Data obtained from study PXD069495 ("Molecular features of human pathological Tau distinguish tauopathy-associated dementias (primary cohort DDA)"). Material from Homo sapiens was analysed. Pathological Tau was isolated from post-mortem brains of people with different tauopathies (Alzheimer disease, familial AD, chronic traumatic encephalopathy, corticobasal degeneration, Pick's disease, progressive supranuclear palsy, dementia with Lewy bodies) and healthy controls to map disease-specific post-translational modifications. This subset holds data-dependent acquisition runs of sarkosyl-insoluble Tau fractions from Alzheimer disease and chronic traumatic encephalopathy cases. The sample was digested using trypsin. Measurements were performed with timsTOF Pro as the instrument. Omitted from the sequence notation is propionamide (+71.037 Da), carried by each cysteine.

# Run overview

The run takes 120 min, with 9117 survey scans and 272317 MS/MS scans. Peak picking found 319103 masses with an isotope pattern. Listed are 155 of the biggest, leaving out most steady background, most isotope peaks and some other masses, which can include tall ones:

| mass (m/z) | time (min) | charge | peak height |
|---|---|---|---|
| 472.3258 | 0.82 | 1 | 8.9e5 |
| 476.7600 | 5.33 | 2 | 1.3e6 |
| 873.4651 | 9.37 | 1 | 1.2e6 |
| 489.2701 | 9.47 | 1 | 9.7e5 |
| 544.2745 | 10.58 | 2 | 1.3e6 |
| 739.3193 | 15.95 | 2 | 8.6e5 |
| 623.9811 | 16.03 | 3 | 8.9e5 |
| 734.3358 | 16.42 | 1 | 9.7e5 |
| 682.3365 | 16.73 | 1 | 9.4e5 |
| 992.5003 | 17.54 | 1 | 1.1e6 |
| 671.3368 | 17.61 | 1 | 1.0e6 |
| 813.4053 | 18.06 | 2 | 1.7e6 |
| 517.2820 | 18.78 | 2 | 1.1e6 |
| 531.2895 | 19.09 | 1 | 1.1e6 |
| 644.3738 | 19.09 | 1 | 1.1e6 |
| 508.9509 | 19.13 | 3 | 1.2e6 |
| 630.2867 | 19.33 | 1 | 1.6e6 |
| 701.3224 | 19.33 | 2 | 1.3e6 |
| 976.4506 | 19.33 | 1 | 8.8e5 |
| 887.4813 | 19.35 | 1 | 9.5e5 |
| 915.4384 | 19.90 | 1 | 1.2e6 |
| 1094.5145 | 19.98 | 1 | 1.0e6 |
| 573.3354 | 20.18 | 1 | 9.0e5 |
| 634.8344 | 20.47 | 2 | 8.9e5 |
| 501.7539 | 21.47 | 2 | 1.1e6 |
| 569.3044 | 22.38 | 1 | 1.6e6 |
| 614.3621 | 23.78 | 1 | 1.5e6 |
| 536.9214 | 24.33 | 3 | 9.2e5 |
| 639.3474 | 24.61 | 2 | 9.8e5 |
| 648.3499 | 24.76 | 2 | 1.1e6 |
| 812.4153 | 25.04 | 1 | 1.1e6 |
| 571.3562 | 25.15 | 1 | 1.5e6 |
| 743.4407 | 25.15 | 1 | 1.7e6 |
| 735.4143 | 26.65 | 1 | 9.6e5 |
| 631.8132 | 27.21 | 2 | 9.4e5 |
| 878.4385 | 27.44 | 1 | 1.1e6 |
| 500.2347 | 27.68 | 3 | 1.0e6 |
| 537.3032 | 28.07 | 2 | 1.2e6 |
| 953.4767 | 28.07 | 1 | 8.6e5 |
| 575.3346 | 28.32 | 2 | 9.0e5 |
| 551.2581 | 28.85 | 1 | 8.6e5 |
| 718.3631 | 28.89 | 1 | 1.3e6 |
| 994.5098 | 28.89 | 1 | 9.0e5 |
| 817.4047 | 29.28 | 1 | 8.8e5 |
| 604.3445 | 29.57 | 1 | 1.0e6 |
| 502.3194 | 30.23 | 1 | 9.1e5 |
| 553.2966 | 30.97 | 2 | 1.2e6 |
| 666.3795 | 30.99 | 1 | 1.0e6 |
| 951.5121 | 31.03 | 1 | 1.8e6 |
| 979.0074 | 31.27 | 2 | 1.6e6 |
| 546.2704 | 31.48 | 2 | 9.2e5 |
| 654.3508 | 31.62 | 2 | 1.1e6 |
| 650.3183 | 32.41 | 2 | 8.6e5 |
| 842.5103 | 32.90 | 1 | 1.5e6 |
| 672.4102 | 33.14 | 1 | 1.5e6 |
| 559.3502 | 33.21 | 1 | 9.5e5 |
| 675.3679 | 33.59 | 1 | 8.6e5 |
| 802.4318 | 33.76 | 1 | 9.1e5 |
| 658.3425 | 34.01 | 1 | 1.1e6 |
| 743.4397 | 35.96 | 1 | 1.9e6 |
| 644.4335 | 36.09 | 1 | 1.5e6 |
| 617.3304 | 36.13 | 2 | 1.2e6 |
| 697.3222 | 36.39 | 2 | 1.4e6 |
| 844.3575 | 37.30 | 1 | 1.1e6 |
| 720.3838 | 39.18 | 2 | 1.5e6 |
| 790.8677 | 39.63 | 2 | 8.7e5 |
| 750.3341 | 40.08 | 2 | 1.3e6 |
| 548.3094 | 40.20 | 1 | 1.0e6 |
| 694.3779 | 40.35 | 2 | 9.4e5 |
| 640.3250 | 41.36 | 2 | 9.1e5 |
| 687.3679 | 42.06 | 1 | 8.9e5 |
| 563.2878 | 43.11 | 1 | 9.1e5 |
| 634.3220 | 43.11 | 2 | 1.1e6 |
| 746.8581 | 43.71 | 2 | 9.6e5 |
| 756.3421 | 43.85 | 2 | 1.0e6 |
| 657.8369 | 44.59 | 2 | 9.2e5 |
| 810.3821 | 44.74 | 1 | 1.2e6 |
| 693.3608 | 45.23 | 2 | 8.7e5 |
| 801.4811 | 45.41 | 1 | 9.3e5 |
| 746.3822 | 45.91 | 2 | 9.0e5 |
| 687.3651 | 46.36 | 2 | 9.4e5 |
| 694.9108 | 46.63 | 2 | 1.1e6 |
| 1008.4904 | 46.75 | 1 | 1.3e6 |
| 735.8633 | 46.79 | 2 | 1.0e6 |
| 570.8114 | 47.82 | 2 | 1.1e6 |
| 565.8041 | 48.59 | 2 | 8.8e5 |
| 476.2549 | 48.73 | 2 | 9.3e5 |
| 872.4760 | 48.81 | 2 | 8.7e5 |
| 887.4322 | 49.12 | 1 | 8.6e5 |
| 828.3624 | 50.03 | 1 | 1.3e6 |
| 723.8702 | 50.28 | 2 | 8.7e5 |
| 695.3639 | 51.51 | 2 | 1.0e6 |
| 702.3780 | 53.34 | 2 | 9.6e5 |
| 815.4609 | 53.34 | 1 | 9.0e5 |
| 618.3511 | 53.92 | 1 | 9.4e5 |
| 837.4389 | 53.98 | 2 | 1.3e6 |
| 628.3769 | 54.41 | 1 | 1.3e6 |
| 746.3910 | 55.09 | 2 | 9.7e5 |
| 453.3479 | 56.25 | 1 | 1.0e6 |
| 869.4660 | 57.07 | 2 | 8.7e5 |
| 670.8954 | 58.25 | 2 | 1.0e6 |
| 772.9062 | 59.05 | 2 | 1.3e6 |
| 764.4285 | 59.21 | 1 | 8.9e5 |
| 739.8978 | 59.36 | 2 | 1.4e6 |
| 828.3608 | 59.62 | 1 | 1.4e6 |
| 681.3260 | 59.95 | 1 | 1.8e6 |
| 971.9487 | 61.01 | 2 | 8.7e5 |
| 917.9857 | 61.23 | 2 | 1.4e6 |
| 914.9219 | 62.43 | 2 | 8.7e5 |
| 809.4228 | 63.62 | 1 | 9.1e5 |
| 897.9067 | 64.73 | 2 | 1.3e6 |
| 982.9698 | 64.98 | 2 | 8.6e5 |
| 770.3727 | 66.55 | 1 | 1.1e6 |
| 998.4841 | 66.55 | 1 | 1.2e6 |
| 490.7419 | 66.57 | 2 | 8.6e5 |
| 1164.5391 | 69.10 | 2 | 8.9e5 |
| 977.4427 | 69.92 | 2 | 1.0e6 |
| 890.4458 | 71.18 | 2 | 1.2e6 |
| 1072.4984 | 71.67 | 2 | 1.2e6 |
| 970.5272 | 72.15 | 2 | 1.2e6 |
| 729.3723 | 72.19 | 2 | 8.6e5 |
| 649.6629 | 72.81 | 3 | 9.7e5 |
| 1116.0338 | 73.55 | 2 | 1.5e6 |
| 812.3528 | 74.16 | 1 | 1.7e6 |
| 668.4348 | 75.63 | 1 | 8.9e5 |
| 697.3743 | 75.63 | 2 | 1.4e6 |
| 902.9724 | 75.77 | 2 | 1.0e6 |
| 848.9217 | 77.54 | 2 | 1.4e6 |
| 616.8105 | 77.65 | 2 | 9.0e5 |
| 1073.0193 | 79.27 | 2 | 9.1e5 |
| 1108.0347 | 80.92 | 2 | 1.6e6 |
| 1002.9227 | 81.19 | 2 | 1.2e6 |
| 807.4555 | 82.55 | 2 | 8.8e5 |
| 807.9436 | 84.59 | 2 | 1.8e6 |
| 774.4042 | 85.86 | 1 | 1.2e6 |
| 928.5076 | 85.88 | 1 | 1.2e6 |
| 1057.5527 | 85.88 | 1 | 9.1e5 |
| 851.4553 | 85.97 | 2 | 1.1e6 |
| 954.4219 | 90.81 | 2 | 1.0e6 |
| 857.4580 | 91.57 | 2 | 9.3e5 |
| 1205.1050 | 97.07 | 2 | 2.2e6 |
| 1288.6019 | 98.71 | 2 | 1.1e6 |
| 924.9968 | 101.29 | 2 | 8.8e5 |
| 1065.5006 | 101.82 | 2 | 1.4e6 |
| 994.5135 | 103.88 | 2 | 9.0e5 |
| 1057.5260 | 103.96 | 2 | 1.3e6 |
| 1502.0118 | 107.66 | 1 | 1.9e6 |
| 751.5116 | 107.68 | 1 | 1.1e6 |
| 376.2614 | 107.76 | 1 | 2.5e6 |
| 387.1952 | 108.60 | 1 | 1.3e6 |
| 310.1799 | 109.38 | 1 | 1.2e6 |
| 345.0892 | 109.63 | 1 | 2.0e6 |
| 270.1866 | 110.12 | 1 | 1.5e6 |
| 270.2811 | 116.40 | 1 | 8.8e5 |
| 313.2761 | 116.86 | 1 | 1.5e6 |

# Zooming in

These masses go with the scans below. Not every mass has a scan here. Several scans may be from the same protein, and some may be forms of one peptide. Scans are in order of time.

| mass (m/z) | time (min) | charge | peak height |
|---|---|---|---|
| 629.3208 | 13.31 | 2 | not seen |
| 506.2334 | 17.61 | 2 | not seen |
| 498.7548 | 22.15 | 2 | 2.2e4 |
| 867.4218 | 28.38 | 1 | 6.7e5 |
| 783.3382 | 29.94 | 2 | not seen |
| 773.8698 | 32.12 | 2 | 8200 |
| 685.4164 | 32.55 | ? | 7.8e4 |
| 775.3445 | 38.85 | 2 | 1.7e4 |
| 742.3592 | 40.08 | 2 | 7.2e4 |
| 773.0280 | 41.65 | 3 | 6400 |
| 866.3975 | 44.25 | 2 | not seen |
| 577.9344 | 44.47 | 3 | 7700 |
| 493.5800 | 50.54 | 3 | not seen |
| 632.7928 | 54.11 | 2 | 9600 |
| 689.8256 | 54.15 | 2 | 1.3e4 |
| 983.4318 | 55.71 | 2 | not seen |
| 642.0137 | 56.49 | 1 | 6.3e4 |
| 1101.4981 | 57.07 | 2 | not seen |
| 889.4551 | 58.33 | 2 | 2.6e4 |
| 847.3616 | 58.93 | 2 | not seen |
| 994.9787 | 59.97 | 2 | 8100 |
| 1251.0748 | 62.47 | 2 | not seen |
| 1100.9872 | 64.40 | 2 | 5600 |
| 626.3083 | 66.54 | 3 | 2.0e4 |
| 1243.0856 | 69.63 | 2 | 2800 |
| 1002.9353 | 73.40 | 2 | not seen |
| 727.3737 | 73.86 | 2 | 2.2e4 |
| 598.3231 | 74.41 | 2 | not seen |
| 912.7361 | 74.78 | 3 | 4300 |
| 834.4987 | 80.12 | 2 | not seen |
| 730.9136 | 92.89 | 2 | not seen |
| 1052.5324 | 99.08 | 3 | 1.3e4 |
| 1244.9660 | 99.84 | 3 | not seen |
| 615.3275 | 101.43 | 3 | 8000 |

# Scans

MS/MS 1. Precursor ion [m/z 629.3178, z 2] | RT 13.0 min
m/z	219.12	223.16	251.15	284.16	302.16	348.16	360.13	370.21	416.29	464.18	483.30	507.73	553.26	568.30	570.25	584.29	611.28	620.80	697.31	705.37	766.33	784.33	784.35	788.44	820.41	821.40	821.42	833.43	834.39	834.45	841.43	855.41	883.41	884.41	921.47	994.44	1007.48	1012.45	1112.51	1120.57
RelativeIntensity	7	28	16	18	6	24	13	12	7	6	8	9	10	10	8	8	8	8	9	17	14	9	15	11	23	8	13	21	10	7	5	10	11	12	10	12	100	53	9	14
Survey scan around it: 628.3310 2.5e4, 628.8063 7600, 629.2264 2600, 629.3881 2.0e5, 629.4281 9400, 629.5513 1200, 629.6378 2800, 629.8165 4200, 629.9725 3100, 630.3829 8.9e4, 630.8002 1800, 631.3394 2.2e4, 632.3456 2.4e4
First choice: HLCQGSSVEVK (0.99)
Assignments: 1007.48 (y9); 1012.45 (b9); 223.16 (a2); 833.43 (y8); 705.37 (y7); 251.15 (b2); 784.35 (b7); 1120.57 (y10); 766.33 (b7-H2O); 360.13 (int(CQG)); 994.44 (b9-H2O); 884.41 (b8+i); 883.41 (b8); 553.26 (b4); 855.41 (a8); 697.31 (b6); 620.80 (precursor-NH3²⁺)

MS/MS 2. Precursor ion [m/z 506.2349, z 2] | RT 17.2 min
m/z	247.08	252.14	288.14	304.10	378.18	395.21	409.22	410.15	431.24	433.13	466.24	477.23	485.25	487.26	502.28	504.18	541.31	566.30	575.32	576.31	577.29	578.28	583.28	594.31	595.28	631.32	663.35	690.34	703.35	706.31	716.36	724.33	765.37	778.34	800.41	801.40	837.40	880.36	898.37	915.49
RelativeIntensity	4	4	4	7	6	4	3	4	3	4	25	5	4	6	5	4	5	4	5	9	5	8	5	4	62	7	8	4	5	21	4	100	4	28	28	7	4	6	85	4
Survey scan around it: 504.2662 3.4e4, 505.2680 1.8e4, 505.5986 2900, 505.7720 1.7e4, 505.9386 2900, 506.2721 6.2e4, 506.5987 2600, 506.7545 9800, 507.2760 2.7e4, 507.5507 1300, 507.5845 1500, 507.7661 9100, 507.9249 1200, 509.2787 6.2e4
First choice: ICEEAYGR (0.99)
Assignments: 724.33 (y6); 898.37 (y7); 595.28 (y5); 466.24 (y4); 706.31 (y6-H2O); 304.10 (int(CE)); 880.36 (y7-H2O); 378.18 (y3-NH3); 504.18 (int(CEEA)); 395.21 (y3); 288.14 (b2)

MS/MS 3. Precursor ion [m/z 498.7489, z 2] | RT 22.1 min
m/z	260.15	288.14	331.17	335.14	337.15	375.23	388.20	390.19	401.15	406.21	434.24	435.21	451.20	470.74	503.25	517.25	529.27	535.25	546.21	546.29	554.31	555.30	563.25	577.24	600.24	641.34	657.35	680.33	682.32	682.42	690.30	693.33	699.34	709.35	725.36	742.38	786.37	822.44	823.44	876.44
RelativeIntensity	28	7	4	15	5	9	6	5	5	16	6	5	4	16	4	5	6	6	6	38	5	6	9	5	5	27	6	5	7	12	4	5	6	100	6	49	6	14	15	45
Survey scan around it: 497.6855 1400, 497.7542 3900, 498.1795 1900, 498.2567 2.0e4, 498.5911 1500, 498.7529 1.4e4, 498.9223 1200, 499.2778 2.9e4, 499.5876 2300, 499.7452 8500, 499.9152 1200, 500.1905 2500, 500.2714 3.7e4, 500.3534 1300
First choice: CLYGNVEK (0.95)
Assignments: 709.35 (y6); 546.29 (y5); 260.15 (a2); 335.14 (int(YGN)); 822.44 (y7); 375.23 (y3); 288.14 (b2); 529.27 (y5-NH3); 451.20 (b3)

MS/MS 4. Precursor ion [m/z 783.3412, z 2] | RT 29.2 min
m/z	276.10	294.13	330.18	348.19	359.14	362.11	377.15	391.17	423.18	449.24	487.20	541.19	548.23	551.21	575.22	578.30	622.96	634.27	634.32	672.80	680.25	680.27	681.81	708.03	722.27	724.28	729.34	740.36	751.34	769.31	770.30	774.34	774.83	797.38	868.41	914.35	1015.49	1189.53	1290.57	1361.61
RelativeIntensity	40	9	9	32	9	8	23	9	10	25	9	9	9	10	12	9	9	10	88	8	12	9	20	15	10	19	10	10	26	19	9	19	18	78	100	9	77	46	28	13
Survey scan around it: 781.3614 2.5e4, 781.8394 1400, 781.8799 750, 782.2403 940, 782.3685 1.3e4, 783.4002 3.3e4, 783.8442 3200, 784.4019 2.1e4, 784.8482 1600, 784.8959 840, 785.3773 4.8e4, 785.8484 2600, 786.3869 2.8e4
First choice: GM[+15.9949]ATCFAYGQTGSGK (0.99)
Assignments: 868.41 (y9); 634.32 (y7); 797.38 (y8); 1015.49 (y10); 1189.53 (y11); 276.10 (b3); 348.19 (y4); 1290.57 (y12); 751.34 (precursor-CH4SO²⁺); 449.24 (y5); 377.15 (b4); 774.34 (precursor-H2O²⁺); 769.31 (b7); 774.83 (precursor-NH3²⁺); 1361.61 (y13); 680.25 (b6-H2O); 551.21 (b5); 634.27 (b6-CH4SO); 914.35 (b8-H2O); 330.18 (y4-H2O); 359.14 (b4-H2O); 487.20 (b5-CH4SO); 672.80 (y13-NH3²⁺)

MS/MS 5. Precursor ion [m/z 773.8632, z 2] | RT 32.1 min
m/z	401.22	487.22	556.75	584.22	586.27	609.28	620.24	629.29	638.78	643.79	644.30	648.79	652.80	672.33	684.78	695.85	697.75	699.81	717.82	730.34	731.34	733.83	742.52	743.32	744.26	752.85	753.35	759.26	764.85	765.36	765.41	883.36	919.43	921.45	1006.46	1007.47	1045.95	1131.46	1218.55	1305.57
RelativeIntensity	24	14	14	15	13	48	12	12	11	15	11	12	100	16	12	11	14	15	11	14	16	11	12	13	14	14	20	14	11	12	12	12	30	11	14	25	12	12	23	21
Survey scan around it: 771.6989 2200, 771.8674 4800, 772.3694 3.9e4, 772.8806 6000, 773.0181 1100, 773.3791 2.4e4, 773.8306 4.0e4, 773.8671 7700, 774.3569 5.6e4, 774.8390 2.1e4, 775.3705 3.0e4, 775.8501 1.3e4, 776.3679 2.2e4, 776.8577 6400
First choice: LESPNSGSCSLPER (0.90)
Assignments: 652.80 (y12²⁺); 609.28 (y11²⁺); 919.43 (y8); 401.22 (y3); 643.79 (y12-H2O²⁺); 1006.46 (y9); 765.36 (precursor-NH3²⁺); 764.85 (precursor-H2O²⁺)

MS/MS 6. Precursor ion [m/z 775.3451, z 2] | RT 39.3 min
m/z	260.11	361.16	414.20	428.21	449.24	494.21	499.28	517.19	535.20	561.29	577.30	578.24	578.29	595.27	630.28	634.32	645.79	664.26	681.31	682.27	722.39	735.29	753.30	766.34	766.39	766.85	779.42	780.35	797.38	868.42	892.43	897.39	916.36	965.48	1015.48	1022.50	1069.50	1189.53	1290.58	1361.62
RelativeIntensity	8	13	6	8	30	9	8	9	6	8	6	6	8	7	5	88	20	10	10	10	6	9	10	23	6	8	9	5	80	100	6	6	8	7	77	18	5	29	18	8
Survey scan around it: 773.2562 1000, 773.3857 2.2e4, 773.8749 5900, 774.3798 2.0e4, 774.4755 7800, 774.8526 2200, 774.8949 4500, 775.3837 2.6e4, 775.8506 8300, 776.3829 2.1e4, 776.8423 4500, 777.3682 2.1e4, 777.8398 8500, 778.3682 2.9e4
Compared with scan 4, the neutral mass is about 15.99 Da lighter. The peaks in common include that scan's y5, y7, y8, y9, y10, y11, y12 and y13. Moved by the same mass: scan 4's b3 to 260.11, b4 to 361.16, b5 to 535.20, b7 to 753.30.
First choice: GMATCFAYGQTGSGK (0.99)
Assignments: 868.42 (y9); 634.32 (y7); 797.38 (y8); 1015.48 (y10); 449.24 (y5); 1189.53 (y11); 766.34 (precursor-H2O²⁺); 645.79 (y12²⁺); 1290.58 (y12); 361.16 (b4); 664.26 (b6-H2O); 681.31 (y13²⁺); 682.27 (b6); 753.30 (b7); 517.19 (b5-H2O); 494.21 (int(ATCF)); 735.29 (b7-H2O); 1361.62 (y13); 916.36 (b8); 260.11 (b3); 595.27 (y11²⁺); 535.20 (b5); 577.30 (y6); 780.35 (y8-NH3)

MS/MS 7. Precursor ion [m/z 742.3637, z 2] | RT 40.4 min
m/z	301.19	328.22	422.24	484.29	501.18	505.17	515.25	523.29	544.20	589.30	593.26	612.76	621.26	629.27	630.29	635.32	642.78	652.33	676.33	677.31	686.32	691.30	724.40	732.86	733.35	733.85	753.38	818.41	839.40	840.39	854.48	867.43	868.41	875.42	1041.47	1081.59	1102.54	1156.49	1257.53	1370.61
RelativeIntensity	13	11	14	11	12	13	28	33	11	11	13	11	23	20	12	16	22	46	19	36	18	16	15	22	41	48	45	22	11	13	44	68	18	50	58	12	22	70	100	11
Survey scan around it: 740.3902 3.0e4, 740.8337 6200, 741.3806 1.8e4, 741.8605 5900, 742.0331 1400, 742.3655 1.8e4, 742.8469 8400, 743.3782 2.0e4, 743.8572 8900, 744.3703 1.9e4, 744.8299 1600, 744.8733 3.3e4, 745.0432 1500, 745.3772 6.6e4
First choice: LLTDCNTETFQK (0.99)
Assignments: 1257.53 (y10); 1156.49 (y9); 867.43 (y7); 1041.47 (y8); 733.85 (precursor-NH3²⁺); 652.33 (y5); 753.38 (y6); 733.35 (precursor-H2O²⁺); 677.31 (y11-NH3²⁺); 523.29 (y4); 629.27 (y10²⁺); 422.24 (y3); 505.17 (int(TDCN)); 328.22 (b3); 1370.61 (y11)

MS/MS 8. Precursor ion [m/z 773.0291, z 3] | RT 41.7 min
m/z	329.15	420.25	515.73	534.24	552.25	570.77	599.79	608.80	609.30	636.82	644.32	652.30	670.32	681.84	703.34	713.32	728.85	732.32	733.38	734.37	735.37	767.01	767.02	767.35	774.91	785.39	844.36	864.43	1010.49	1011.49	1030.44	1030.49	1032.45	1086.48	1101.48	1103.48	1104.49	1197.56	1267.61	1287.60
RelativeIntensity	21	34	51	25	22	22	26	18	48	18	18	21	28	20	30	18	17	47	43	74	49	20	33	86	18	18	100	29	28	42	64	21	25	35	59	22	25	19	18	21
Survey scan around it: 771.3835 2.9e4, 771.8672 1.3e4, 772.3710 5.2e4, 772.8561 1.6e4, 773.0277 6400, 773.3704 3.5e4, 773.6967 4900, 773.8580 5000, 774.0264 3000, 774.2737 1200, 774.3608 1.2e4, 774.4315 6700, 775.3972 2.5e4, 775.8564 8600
First choice: QEAEKYPGAELAWCQEEHK (0.90)
Assignments: 844.36 (y6); 767.35 (precursor-NH3³⁺); 1030.44 (y7); 1101.48 (y8); 515.73 (y7²⁺); 732.32 (b6-NH3); 1086.48 (b10-NH3); 767.02 (precursor-H2O³⁺); 670.32 (y5); 599.79 (b11-H2O²⁺); 552.25 (b10²⁺); 1287.60 (b12); 329.15 (b3); 1030.49 (y17²⁺); 652.30 (y5-H2O); 608.80 (b11²⁺); 644.32 (b12²⁺); 728.85 (b13-NH3²⁺)

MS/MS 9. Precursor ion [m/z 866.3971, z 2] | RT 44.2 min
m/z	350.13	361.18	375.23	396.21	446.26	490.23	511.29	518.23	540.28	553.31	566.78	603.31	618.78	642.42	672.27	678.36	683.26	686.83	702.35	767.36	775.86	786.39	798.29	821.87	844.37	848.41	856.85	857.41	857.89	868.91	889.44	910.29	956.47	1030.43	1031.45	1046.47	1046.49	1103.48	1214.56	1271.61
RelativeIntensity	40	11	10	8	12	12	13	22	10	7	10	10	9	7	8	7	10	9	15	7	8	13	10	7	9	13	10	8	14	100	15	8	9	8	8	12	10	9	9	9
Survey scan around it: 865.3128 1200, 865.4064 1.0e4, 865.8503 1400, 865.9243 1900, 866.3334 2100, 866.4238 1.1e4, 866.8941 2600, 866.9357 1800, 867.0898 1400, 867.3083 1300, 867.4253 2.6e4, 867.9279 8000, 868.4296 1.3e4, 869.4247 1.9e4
First choice: YPGAELAWCQEEHK (0.60) or anything else (0.40)
Assignments: 518.23 (b5); 702.35 (b7); 857.89 (precursor-NH3²⁺); 490.23 (a5); 844.37 (y6); 1214.56 (y9); 1030.43 (y7); 775.86 (y13-H2O²⁺)

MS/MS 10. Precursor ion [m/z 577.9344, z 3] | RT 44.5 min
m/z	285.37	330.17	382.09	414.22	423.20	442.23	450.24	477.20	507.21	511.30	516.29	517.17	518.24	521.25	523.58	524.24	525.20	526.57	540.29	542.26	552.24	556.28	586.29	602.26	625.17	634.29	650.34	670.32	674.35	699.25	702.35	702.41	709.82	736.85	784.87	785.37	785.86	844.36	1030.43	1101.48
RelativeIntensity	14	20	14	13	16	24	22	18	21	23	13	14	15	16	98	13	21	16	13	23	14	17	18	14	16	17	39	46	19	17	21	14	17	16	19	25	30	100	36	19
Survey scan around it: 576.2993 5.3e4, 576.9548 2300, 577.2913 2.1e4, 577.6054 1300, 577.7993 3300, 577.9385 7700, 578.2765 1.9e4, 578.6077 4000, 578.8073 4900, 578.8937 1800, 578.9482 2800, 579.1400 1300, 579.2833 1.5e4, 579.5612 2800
Relative to scan 8, this peptide measures about 585.28 Da lighter. The peaks in common include that scan's y5, y6, y7 and y8.
First choice: YPGAELAWCQEEHK (0.90)
Assignments: 844.36 (y6); 523.58 (y13³⁺); 670.32 (y5); 1030.43 (y7); 785.86 (y13²⁺+2i); 785.37 (y13²⁺+i); 542.26 (y4); 507.21 (y7-NH3²⁺); 702.35 (b7); 784.87 (y13²⁺); 1101.48 (y8); 674.35 (a7); 524.24 (y4-H2O)

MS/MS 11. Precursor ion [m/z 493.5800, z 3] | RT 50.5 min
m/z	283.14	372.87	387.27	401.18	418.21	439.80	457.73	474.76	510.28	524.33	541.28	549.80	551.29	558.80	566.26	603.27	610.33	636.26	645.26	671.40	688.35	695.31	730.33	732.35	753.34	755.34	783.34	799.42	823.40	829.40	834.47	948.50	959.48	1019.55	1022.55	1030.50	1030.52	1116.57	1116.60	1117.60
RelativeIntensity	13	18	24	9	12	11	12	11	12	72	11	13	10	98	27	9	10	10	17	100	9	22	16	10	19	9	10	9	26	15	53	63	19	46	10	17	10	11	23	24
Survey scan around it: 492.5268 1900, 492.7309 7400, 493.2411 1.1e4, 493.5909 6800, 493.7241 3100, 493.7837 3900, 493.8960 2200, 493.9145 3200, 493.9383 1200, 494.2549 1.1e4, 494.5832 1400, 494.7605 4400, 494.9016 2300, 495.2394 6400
First choice: CSTPANYFHVLR (0.99)
Assignments: 671.40 (y5); 558.80 (y9²⁺); 524.33 (y4); 948.50 (y7); 834.47 (y6); 1019.55 (y8); 387.27 (y3); 1117.60 (y9+i); 1116.60 (y9); 372.87 (y9³⁺); 645.26 (b6); 730.33 (int(PANYFH)); 510.28 (y8²⁺); 474.76 (y7²⁺)

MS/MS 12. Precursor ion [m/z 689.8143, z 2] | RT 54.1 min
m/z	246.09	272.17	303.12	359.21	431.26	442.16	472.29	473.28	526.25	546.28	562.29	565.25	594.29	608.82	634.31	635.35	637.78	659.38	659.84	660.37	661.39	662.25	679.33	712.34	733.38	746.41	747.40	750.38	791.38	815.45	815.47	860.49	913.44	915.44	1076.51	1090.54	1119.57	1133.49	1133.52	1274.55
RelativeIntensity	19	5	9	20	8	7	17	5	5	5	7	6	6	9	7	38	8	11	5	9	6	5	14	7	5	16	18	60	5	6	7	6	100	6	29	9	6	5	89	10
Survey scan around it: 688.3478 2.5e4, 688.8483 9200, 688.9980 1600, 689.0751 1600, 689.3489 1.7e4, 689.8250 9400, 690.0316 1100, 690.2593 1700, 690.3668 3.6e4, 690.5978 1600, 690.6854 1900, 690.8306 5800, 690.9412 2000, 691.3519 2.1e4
First choice: NMGYYDYISPR (0.99)
Assignments: 913.44 (y7); 1133.52 (y9); 750.38 (y6); 635.35 (y5); 1076.51 (y8); 359.21 (y3); 246.09 (b2); 472.29 (y4); 303.12 (b3); 442.16 (int(YYD)); 272.17 (y2)

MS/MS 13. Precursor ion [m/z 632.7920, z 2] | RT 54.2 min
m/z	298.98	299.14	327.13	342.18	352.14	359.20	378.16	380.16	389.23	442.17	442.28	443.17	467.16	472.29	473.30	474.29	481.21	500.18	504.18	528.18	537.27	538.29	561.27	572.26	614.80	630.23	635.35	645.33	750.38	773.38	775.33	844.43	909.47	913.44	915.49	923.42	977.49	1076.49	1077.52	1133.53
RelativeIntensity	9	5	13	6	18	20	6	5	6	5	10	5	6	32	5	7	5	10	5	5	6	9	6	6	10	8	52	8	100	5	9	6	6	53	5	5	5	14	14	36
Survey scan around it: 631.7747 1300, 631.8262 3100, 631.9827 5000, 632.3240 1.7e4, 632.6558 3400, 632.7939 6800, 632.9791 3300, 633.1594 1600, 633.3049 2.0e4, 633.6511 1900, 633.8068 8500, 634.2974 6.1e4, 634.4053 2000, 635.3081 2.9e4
Compared with scan 12, the neutral mass is about 114.04 Da lighter. The peaks in common include scan 12's y3, y4, y5, y6, y7, y8 and y9.
First choice: MGYYDYISPR (0.99)
Assignments: 750.38 (y6); 913.44 (y7); 635.35 (y5); 1133.53 (y9); 472.29 (y4); 359.20 (y3); 352.14 (b3); 1076.49 (y8); 327.13 (int(YY)); 630.23 (b5); 342.18 (y3-NH3); 299.14 (int(YY-CO))

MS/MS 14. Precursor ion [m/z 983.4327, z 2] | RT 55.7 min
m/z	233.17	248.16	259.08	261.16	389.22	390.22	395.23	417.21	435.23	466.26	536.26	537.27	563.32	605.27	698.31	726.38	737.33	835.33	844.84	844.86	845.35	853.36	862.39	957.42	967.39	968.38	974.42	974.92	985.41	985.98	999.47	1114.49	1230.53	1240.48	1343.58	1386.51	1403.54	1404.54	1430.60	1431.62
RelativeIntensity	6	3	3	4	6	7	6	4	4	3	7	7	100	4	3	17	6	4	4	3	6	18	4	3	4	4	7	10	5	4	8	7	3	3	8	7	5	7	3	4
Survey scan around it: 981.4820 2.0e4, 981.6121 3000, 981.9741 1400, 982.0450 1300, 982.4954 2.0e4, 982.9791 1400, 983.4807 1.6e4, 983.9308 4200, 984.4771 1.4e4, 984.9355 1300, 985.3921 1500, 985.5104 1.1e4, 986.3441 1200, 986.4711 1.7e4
First choice: FLQM[+15.9949]SNDDSDAYPAFTK (0.99)
Assignments: 563.32 (y5); 853.36 (y15²⁺); 726.38 (y6); 974.92 (precursor-NH3²⁺); 1343.58 (y12); 999.47 (y9); 974.42 (precursor-H2O²⁺); 536.26 (b4); 1404.54 (b12+i); 1386.51 (b12-NH3); 389.22 (b3); 737.33 (b6); 395.23 (y3); 845.35 (y15-NH3²⁺+i); 1403.54 (b12); 605.27 (b5-H2O); 261.16 (b2); 835.33 (b7-NH3); 844.84 (y15-NH3²⁺); 967.39 (b8); 417.21 (int(PAFT)); 248.16 (y2); 1430.60 (y13); 1240.48 (b11)

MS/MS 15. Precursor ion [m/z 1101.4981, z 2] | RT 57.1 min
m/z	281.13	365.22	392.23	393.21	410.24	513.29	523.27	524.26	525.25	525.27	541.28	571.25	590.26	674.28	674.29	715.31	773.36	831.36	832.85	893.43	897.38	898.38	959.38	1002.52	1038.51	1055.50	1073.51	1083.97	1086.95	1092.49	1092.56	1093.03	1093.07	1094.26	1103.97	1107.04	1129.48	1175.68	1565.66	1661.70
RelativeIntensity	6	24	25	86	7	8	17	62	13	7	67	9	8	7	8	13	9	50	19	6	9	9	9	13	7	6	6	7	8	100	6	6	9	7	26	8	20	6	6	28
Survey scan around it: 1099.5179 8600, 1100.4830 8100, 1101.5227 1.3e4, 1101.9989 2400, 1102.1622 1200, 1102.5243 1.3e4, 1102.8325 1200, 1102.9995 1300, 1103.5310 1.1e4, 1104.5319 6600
First choice: QPAIMPGQSYGLEDGSCSYK (0.90)
Assignments: 1092.49 (precursor-H2O²⁺); 393.21 (b4-NH3); 541.28 (b5); 524.26 (b5-NH3); 831.36 (y15²⁺); 1661.70 (y15); 392.23 (b4-H2O); 1129.48 (y10); 523.27 (b5-H2O); 715.31 (y6); 959.38 (y8); 590.26 (int(PGQSYG)); 513.29 (a5); 410.24 (b4); 1073.51 (b10); 1055.50 (b10-H2O)

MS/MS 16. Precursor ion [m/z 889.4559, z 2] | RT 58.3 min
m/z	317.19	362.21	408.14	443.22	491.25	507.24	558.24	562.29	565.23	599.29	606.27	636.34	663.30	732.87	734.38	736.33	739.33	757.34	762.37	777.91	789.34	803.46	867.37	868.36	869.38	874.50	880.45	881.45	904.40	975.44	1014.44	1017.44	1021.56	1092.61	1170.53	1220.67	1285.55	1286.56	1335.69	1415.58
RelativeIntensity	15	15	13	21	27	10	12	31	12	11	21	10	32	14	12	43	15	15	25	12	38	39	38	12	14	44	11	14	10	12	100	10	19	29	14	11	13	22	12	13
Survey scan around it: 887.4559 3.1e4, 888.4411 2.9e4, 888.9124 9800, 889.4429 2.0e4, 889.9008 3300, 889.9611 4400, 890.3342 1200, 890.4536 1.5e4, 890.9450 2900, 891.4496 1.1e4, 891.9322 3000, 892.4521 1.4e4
First choice: IAEEN[+0.9840]GAAFAGGTSLIQK (0.90)
Assignments: 1014.44 (b11-H2O); 874.50 (y9); 803.46 (y8); 1092.61 (y11); 443.22 (b4); 1021.56 (y10); 757.34 (b8); 739.33 (b8-H2O); 732.87 (y15²⁺); 1335.69 (y14); 975.44 (b10); 558.24 (b5); 880.45 (precursor-H2O²⁺); 1220.67 (y13); 904.40 (b9)

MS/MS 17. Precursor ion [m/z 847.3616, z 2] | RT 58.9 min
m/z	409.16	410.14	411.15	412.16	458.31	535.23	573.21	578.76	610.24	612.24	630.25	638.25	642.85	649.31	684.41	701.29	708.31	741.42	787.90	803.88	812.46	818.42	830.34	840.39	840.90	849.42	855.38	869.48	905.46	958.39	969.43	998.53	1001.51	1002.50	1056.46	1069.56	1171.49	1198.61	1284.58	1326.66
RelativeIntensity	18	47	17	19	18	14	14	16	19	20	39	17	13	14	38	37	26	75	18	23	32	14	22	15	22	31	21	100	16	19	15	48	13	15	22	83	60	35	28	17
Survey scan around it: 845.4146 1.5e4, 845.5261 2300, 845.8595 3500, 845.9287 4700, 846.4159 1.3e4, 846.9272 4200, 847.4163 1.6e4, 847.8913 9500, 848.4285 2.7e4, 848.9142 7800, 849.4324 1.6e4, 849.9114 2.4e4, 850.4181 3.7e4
First choice: DM[+15.9949]FLDSNFTDTESR (0.90)
Assignments: 1171.49 (y10); 410.14 (b3); 1284.58 (y11); 708.31 (y6); 1056.46 (y9); 855.38 (y7); 638.25 (b5); 969.43 (y8)

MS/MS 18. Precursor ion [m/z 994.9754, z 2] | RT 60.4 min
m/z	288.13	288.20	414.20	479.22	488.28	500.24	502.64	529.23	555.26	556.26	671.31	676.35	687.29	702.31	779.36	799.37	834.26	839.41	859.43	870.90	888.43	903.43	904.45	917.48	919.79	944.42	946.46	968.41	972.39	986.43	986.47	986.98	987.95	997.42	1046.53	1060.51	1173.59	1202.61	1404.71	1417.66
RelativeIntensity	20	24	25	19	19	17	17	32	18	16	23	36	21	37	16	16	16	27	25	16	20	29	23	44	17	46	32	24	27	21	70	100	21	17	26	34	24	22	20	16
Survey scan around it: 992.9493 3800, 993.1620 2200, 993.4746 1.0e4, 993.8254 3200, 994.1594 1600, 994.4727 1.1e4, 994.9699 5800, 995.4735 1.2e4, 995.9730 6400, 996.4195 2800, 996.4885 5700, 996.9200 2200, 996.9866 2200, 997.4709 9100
First choice: TWADVENLNSQNEAELR (0.99)
Assignments: 986.47 (precursor-NH3²⁺); 702.31 (b6); 1060.51 (y9); 946.46 (y8); 859.43 (y7); 1173.59 (y10); 288.20 (y2); 288.13 (b2); 488.28 (y4); 555.26 (b5-H2O)

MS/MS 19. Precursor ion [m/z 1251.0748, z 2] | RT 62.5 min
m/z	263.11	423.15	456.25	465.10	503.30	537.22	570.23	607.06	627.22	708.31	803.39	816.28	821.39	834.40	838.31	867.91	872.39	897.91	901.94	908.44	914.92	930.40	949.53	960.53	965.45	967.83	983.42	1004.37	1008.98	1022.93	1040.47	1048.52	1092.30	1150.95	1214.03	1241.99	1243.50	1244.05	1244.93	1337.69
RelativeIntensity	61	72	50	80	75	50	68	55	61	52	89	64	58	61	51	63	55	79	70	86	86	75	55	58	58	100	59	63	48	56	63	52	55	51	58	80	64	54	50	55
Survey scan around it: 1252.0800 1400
First choice: TCM[+15.9949]IATISPGM[+15.9949]ASCENTLNTLR (0.60) or anything else (0.40)
Assignments: 803.39 (b7-H2O); 908.44 (b8); 503.30 (y4); 423.15 (b3); 821.39 (b7); 960.53 (y8); 708.31 (b6)

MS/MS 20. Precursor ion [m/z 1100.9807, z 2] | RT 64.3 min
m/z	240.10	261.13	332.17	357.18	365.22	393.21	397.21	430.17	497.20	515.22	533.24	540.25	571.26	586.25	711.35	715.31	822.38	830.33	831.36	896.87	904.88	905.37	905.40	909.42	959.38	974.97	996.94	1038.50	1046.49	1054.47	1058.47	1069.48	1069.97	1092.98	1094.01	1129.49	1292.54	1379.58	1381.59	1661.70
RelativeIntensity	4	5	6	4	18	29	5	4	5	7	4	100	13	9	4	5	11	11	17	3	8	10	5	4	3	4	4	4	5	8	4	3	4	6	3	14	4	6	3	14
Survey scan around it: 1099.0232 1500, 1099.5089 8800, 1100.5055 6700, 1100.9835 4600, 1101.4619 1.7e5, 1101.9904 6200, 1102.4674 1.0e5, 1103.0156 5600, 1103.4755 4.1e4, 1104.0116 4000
Relative to scan 15, the neutral mass is about 1.03 Da lighter. Recurring here: scan 15's y6, y8, y15 and y15²⁺. Shifted by that mass: that scan's b5 to 540.25.
First choice: [-17.0265]-QPAIM[+15.9949]PGQSYGLEDGSCSYK (0.99)
Assignments: 540.25 (b5); 393.21 (b4); 365.22 (a4); 831.36 (y15²⁺); 1661.70 (y15); 1129.49 (b11); 571.26 (y4); 822.38 (b8); 830.33 (y7); 905.37 (y16²⁺+i); 904.88 (y16²⁺); 1054.47 (b10-H2O); 332.17 (int(AIM[+15.9949])); 1379.58 (y12); 397.21 (y3); 715.31 (y6); 261.13 (int(IM[+15.9949])); 909.42 (b9); 430.17 (int(M[+15.9949]PGQ)); 1292.54 (y11); 996.94 (y18²⁺); 533.24 (int(PGQSY)); 959.38 (y8)

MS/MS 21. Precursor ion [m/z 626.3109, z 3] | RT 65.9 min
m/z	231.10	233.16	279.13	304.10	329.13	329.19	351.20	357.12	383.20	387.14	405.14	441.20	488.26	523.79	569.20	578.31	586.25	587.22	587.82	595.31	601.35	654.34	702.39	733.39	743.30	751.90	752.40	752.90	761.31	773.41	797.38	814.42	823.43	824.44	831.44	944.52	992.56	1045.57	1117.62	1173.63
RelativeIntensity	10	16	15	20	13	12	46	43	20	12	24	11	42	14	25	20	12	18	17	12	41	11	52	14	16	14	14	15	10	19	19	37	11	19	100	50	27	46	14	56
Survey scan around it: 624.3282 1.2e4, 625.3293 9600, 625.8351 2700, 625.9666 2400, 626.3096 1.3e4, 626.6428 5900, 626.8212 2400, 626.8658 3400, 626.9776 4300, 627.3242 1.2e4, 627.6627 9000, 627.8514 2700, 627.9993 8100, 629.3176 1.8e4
First choice: EACETVGATLETLHFGK (0.99)
Assignments: 831.44 (y7); 1173.63 (y11); 702.39 (y6); 944.52 (y8); 351.20 (y3); 1045.57 (y9); 357.12 (b3-H2O); 488.26 (y4); 601.35 (y5); 814.42 (y7-NH3); 405.14 (int(CET)); 304.10 (int(CE)); 578.31 (y11-H2O²⁺); 587.22 (b5-H2O); 743.30 (b7-H2O); 752.90 (y14²⁺+2i); 752.40 (y14²⁺+i); 751.90 (y14²⁺); 231.10 (int(ET)); 761.31 (b7)

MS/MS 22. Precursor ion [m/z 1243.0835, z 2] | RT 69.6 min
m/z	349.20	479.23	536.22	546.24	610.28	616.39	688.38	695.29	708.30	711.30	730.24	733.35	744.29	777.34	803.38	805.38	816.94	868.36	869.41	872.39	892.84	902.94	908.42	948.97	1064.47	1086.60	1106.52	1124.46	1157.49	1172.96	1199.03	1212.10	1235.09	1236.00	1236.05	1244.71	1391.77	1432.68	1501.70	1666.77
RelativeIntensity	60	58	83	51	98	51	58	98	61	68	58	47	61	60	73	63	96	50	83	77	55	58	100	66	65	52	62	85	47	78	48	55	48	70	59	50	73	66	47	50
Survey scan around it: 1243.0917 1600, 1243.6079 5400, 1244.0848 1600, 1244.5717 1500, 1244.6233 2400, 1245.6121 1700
First choice: TCM[+15.9949]IATISPGMASCENTLNTLR (0.60) or anything else (0.40)
Assignments: 908.42 (b8); 536.22 (b4); 803.38 (b7-H2O); 708.30 (b6); 616.39 (y5)

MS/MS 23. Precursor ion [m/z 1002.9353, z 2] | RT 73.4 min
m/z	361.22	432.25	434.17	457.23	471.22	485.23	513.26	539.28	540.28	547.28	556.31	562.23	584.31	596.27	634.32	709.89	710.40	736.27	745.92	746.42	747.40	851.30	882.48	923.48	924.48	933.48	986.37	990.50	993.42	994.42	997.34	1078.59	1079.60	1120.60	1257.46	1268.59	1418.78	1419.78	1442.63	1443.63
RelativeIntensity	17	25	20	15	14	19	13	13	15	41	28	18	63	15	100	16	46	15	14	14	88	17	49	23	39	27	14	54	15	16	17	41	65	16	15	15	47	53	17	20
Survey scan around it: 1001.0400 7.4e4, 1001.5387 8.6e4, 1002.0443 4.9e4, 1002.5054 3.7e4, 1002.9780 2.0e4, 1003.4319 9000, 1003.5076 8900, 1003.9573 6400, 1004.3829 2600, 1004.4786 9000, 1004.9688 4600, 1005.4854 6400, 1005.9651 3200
First choice: no reliable match
A peptide near this m/z would explain some peaks: NGFDQCDYGWLSDASVR (2+), giving 361.22 (y3); 432.25 (y4); 434.17 (b4); 547.28 (y5); 562.23 (b5); 634.32 (y6); 736.27 (b6); 747.40 (y7); 851.30 (b7); 933.48 (y8); 990.50 (y9); 1257.46 (b10); 1268.59 (y11); 1442.63 (y12)

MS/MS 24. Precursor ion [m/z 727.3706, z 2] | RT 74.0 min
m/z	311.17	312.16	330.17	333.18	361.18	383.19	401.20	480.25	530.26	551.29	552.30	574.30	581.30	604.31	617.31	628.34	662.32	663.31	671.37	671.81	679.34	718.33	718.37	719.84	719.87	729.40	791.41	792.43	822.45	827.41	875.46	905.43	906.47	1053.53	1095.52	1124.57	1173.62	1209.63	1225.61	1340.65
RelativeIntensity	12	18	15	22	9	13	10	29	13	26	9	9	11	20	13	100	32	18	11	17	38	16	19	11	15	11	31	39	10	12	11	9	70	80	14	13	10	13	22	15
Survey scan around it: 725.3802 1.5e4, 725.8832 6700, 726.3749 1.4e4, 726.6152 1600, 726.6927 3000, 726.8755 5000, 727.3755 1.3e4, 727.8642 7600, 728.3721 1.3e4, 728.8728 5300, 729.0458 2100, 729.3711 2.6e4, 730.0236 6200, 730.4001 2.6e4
First choice: LDTAFNLQAFEGK (0.99)
Assignments: 1053.53 (y9); 906.47 (y8); 792.43 (y7); 679.34 (y6); 662.32 (b6); 480.25 (y4); 551.29 (y5); 1225.61 (y11); 333.18 (y3); 604.31 (y11-H2O²⁺); 718.37 (precursor-H2O²⁺); 312.16 (b3-H2O); 1340.65 (y12); 330.17 (b3); 530.26 (b5-H2O); 1124.57 (y10); 383.19 (b4-H2O); 401.20 (b4)

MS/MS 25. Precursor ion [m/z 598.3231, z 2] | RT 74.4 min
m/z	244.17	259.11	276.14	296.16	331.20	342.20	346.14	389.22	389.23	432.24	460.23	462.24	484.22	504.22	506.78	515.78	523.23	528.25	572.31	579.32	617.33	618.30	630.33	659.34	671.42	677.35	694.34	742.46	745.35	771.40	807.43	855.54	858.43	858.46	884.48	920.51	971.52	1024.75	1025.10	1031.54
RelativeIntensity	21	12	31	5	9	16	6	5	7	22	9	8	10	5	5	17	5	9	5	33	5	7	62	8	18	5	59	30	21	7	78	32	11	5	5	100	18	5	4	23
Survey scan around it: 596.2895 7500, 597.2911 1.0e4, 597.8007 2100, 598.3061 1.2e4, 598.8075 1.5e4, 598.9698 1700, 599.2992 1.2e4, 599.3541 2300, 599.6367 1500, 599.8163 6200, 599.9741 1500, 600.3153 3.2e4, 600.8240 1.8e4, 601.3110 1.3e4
First choice: FQILDFTSPK (0.99)
Assignments: 920.51 (y8); 807.43 (y7); 694.34 (y6); 579.32 (y5); 276.14 (b2); 1031.54 (b9-H2O); 432.24 (y4); 244.17 (y2); 515.78 (y9-H2O²⁺); 342.20 (int(ILD)); 259.11 (b2-NH3); 331.20 (y3); 389.22 (b3); 617.33 (b5)

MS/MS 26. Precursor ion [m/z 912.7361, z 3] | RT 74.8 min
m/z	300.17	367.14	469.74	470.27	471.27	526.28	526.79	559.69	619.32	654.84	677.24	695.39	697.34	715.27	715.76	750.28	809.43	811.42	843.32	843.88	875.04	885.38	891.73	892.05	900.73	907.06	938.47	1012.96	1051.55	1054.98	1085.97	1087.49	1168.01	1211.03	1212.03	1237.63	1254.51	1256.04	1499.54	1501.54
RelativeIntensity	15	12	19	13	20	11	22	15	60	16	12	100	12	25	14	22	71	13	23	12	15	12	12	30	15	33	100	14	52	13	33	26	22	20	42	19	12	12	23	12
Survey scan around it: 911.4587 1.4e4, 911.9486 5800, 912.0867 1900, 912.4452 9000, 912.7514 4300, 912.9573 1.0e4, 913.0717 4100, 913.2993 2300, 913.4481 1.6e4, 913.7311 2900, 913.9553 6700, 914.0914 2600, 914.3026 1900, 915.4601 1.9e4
First choice: GGGGSSYM[+15.9949]EEM[+15.9949]YFAWLENPQSVHK (0.90)
Assignments: 695.39 (y6); 938.47 (y8); 809.43 (y7); 619.32 (y10²⁺); 1051.55 (y9); 907.06 (precursor-NH3³⁺); 1085.97 (y17²⁺); 1499.54 (b14); 1211.03 (y19²⁺); 469.74 (y8²⁺); 1237.63 (y10); 654.84 (y11²⁺); 300.17 (int(WL)); 470.27 (y4); 526.28 (y9²⁺)

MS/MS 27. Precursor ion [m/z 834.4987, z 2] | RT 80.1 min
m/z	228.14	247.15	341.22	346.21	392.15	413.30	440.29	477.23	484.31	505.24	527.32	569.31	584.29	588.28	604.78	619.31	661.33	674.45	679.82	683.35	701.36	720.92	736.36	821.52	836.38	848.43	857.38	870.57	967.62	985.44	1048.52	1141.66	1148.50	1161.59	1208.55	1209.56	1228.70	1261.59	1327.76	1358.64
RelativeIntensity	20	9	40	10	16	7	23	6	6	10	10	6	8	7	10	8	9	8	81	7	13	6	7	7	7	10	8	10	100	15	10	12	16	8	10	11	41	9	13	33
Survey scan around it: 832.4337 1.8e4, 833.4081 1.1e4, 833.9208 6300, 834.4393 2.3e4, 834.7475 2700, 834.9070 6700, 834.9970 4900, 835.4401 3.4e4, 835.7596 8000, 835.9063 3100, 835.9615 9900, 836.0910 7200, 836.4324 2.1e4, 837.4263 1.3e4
First choice: LNIVSCPPVTTVLIK (0.99)
Assignments: 967.62 (y9); 1228.70 (y11); 341.22 (b3); 440.29 (b4); 228.14 (b2); 1327.76 (y12); 701.36 (b6); 1141.66 (y10); 870.57 (y8); 527.32 (b5); 674.45 (y6); 683.35 (b6-H2O); 484.31 (y9²⁺); 720.92 (y13²⁺)
Apparently also in the isolation window: FDEILEASDGIMVAR (2+), giving 392.15 (b3); 848.43 (y8); 1048.52 (y10); 1161.59 (y11)

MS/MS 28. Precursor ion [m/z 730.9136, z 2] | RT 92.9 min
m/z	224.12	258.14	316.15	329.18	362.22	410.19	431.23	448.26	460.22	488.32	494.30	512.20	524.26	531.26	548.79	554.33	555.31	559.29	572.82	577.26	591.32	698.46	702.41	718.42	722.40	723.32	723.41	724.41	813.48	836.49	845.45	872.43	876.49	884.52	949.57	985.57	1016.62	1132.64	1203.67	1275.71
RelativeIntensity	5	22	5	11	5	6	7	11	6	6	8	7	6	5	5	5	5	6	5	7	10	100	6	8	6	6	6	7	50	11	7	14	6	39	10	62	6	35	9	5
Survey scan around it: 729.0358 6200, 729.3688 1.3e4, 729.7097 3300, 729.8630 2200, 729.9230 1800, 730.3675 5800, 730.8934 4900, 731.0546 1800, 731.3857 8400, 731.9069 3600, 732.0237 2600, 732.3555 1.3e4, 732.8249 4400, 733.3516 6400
First choice: SVAAFTADPLSLLR (0.99)
Assignments: 698.46 (y6); 985.57 (y9); 813.48 (y7); 884.52 (y8); 1132.64 (y10); 258.14 (b3); 329.18 (b4); 1203.67 (y11); 488.32 (y4); 559.29 (b6-H2O); 722.40 (precursor-NH3²⁺)

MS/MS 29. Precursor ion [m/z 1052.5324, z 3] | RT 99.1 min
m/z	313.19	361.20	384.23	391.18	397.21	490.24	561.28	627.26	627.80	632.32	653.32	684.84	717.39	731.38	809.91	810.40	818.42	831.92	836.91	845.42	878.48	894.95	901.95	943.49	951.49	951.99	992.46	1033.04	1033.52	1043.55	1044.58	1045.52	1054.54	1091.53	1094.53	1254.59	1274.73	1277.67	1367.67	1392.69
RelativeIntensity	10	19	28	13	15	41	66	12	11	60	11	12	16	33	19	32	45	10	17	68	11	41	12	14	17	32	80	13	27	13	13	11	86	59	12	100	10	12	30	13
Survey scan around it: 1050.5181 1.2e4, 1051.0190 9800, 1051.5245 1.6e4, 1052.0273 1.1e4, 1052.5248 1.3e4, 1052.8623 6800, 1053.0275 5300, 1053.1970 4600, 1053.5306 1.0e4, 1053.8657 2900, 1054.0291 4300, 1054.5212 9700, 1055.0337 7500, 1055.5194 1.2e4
First choice: VVNAPIFHVNADDPEAVIYVCSVAAEWR (0.99)
Assignments: 1254.59 (y10); 992.46 (y8); 845.42 (b16²⁺); 561.28 (y4); 632.32 (y5); 1091.53 (y9); 818.42 (y7); 894.95 (b17²⁺); 490.24 (y3); 731.38 (y6); 951.99 (b18²⁺+i); 810.40 (b15²⁺+i); 1367.67 (y11); 384.23 (b4); 361.20 (y2); 809.91 (b15²⁺); 836.91 (b16-NH3²⁺); 951.49 (b18²⁺); 397.21 (int(PEAV)); 1392.69 (b13); 1033.04 (b19²⁺); 1277.67 (b12); 627.80 (y10²⁺); 878.48 (b8); 313.19 (b3)

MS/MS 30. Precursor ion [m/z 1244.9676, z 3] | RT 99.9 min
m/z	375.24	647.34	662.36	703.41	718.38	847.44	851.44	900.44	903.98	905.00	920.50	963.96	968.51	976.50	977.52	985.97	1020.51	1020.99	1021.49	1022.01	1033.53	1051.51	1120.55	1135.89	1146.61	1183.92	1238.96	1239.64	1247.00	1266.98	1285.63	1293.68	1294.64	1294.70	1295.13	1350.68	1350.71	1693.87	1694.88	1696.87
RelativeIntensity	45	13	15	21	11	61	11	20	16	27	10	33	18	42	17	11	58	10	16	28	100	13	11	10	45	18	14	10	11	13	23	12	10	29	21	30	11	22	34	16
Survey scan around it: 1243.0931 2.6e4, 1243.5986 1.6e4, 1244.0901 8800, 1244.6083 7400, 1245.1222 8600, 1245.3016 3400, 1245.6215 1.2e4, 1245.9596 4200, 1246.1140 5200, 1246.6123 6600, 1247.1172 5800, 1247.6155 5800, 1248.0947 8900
First choice: LAFYDLQEADLDKEFQLPTTTFIGGSENTLSLR (0.90)
Assignments: 1033.53 (y10); 847.44 (y16²⁺); 1020.51 (b17²⁺); 375.24 (y3); 1146.61 (y11); 976.50 (y9); 1694.88 (y16+i); 963.96 (b16²⁺); 1350.68 (b23²⁺); 1285.63 (b22-NH3²⁺); 1693.87 (y16); 703.41 (y6); 903.98 (y17²⁺); 1238.96 (precursor-H2O³⁺); 647.34 (y12²⁺); 1051.51 (b9); 1293.68 (y12); 851.44 (b7)

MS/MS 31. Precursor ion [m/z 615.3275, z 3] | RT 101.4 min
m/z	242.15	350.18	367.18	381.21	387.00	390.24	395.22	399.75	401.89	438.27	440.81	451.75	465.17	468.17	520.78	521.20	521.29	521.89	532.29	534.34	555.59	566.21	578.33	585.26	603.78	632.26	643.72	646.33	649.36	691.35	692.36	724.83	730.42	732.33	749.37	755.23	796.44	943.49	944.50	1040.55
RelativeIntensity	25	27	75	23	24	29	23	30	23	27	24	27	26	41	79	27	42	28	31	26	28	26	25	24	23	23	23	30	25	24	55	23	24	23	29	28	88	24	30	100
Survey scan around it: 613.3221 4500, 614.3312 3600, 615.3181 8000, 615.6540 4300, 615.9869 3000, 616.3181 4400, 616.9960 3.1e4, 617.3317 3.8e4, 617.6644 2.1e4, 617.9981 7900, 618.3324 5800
First choice: THQPINIPFFDVFLR (0.90)
Assignments: 1040.55 (y8); 796.44 (y6); 520.78 (y8²⁺); 367.18 (b3); 438.27 (int(PINI)); 534.34 (y4); 649.36 (y5); 943.49 (y7); 691.35 (b6); 730.42 (y12-H2O²⁺)

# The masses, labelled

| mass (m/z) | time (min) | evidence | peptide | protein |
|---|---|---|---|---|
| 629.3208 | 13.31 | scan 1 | HLCQGSSVEVK | CUL9 |
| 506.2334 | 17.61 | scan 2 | ICEEAYGR | OGDHL |
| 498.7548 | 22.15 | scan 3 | CLYGNVEK | HNRNPL |
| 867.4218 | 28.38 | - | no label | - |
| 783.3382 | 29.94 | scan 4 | GM[+15.9949]ATCFAYGQTGSGK | KIF2A (or a close relative) |
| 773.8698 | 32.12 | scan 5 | LESPNSGSCSLPER | TECPR2 |
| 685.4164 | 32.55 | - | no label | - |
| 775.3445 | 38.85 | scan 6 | GMATCFAYGQTGSGK | KIF2A (or a close relative) |
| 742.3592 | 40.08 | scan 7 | LLTDCNTETFQK | VPS53 |
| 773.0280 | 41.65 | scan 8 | QEAEKYPGAELAWCQEEHK | OGDHL |
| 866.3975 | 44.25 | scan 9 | YPGAELAWCQEEHK (uncertain) | OGDHL, if the peptide is right |
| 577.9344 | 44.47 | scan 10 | YPGAELAWCQEEHK | OGDHL |
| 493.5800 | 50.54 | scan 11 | CSTPANYFHVLR | OGDHL |
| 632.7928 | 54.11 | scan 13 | MGYYDYISPR | OGDHL |
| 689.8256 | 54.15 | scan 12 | NMGYYDYISPR | OGDHL |
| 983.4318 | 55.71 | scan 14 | FLQM[+15.9949]SNDDSDAYPAFTK | OGDHL |
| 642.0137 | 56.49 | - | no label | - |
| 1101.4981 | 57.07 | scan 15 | QPAIMPGQSYGLEDGSCSYK | HNRNPL |
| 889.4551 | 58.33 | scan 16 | IAEEN[+0.9840]GAAFAGGTSLIQK | MRPL1 |
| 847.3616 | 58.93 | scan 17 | DM[+15.9949]FLDSNFTDTESR | MAP3K5 |
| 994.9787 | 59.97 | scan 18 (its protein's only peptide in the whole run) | TWADVENLNSQNEAELR | PDE4DIP (rests on one peptide) |
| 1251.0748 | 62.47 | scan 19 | TCM[+15.9949]IATISPGM[+15.9949]ASCENTLNTLR (uncertain) | KIF2A, if the peptide is right |
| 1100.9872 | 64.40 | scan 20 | [-17.0265]-QPAIM[+15.9949]PGQSYGLEDGSCSYK | HNRNPL |
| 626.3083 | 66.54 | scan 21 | EACETVGATLETLHFGK | MAP3K5 |
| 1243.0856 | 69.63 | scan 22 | TCM[+15.9949]IATISPGMASCENTLNTLR (uncertain) | KIF2A, if the peptide is right |
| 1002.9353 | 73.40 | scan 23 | no label | - |
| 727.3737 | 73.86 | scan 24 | LDTAFNLQAFEGK | OGDHL |
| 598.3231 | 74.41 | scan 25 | FQILDFTSPK | MRPL1 |
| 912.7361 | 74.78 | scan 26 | GGGGSSYM[+15.9949]EEM[+15.9949]YFAWLENPQSVHK | OGDHL |
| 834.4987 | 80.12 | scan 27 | LNIVSCPPVTTVLIK | APBA2 |
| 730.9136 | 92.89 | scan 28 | SVAAFTADPLSLLR | ARAP1 |
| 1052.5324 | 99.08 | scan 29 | VVNAPIFHVNADDPEAVIYVCSVAAEWR | OGDHL |
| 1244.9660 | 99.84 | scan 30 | LAFYDLQEADLDKEFQLPTTTFIGGSENTLSLR | OGDHL |
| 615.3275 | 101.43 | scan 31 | THQPINIPFFDVFLR | CUL9 (or a close relative) |

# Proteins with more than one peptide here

- Scans 1 and 31: 2 peptides of Cullin-9 (CUL9, Q8IWT3). These scans cover residues 1140-1165 of its 2517 residues. 1 of the peptides could also come from a close relative.
- Scans 2, 8, 10, 11, 12, 13, 14, 24, 26, 29 and 30: 11 peptides of 2-oxoglutarate dehydrogenase-like, mitochondrial (OGDHL, Q9ULD0). These scans cover residues 45-68, 159-191, 454-481, 552-559, 785-801, 818-829, 929-958 and 996-1008 of its 1010 residues. Scan 9 may belong here too.
- Scans 3, 15 and 20: 2 peptides of Heterogeneous nuclear ribonucleoprotein L (HNRNPL, P14866). These scans cover residues 404-411 and 456-475 of its 589 residues.
- Scans 16 and 25: 2 peptides of Large ribosomal subunit protein uL1m (MRPL1, Q9BYD6). These scans cover residues 109-118 and 169-186 of its 325 residues.
- Scans 17 and 21: 2 peptides of Mitogen-activated protein kinase kinase kinase 5 (MAP3K5, Q99683). These scans cover residues 118-134 and 399-412 of its 1374 residues.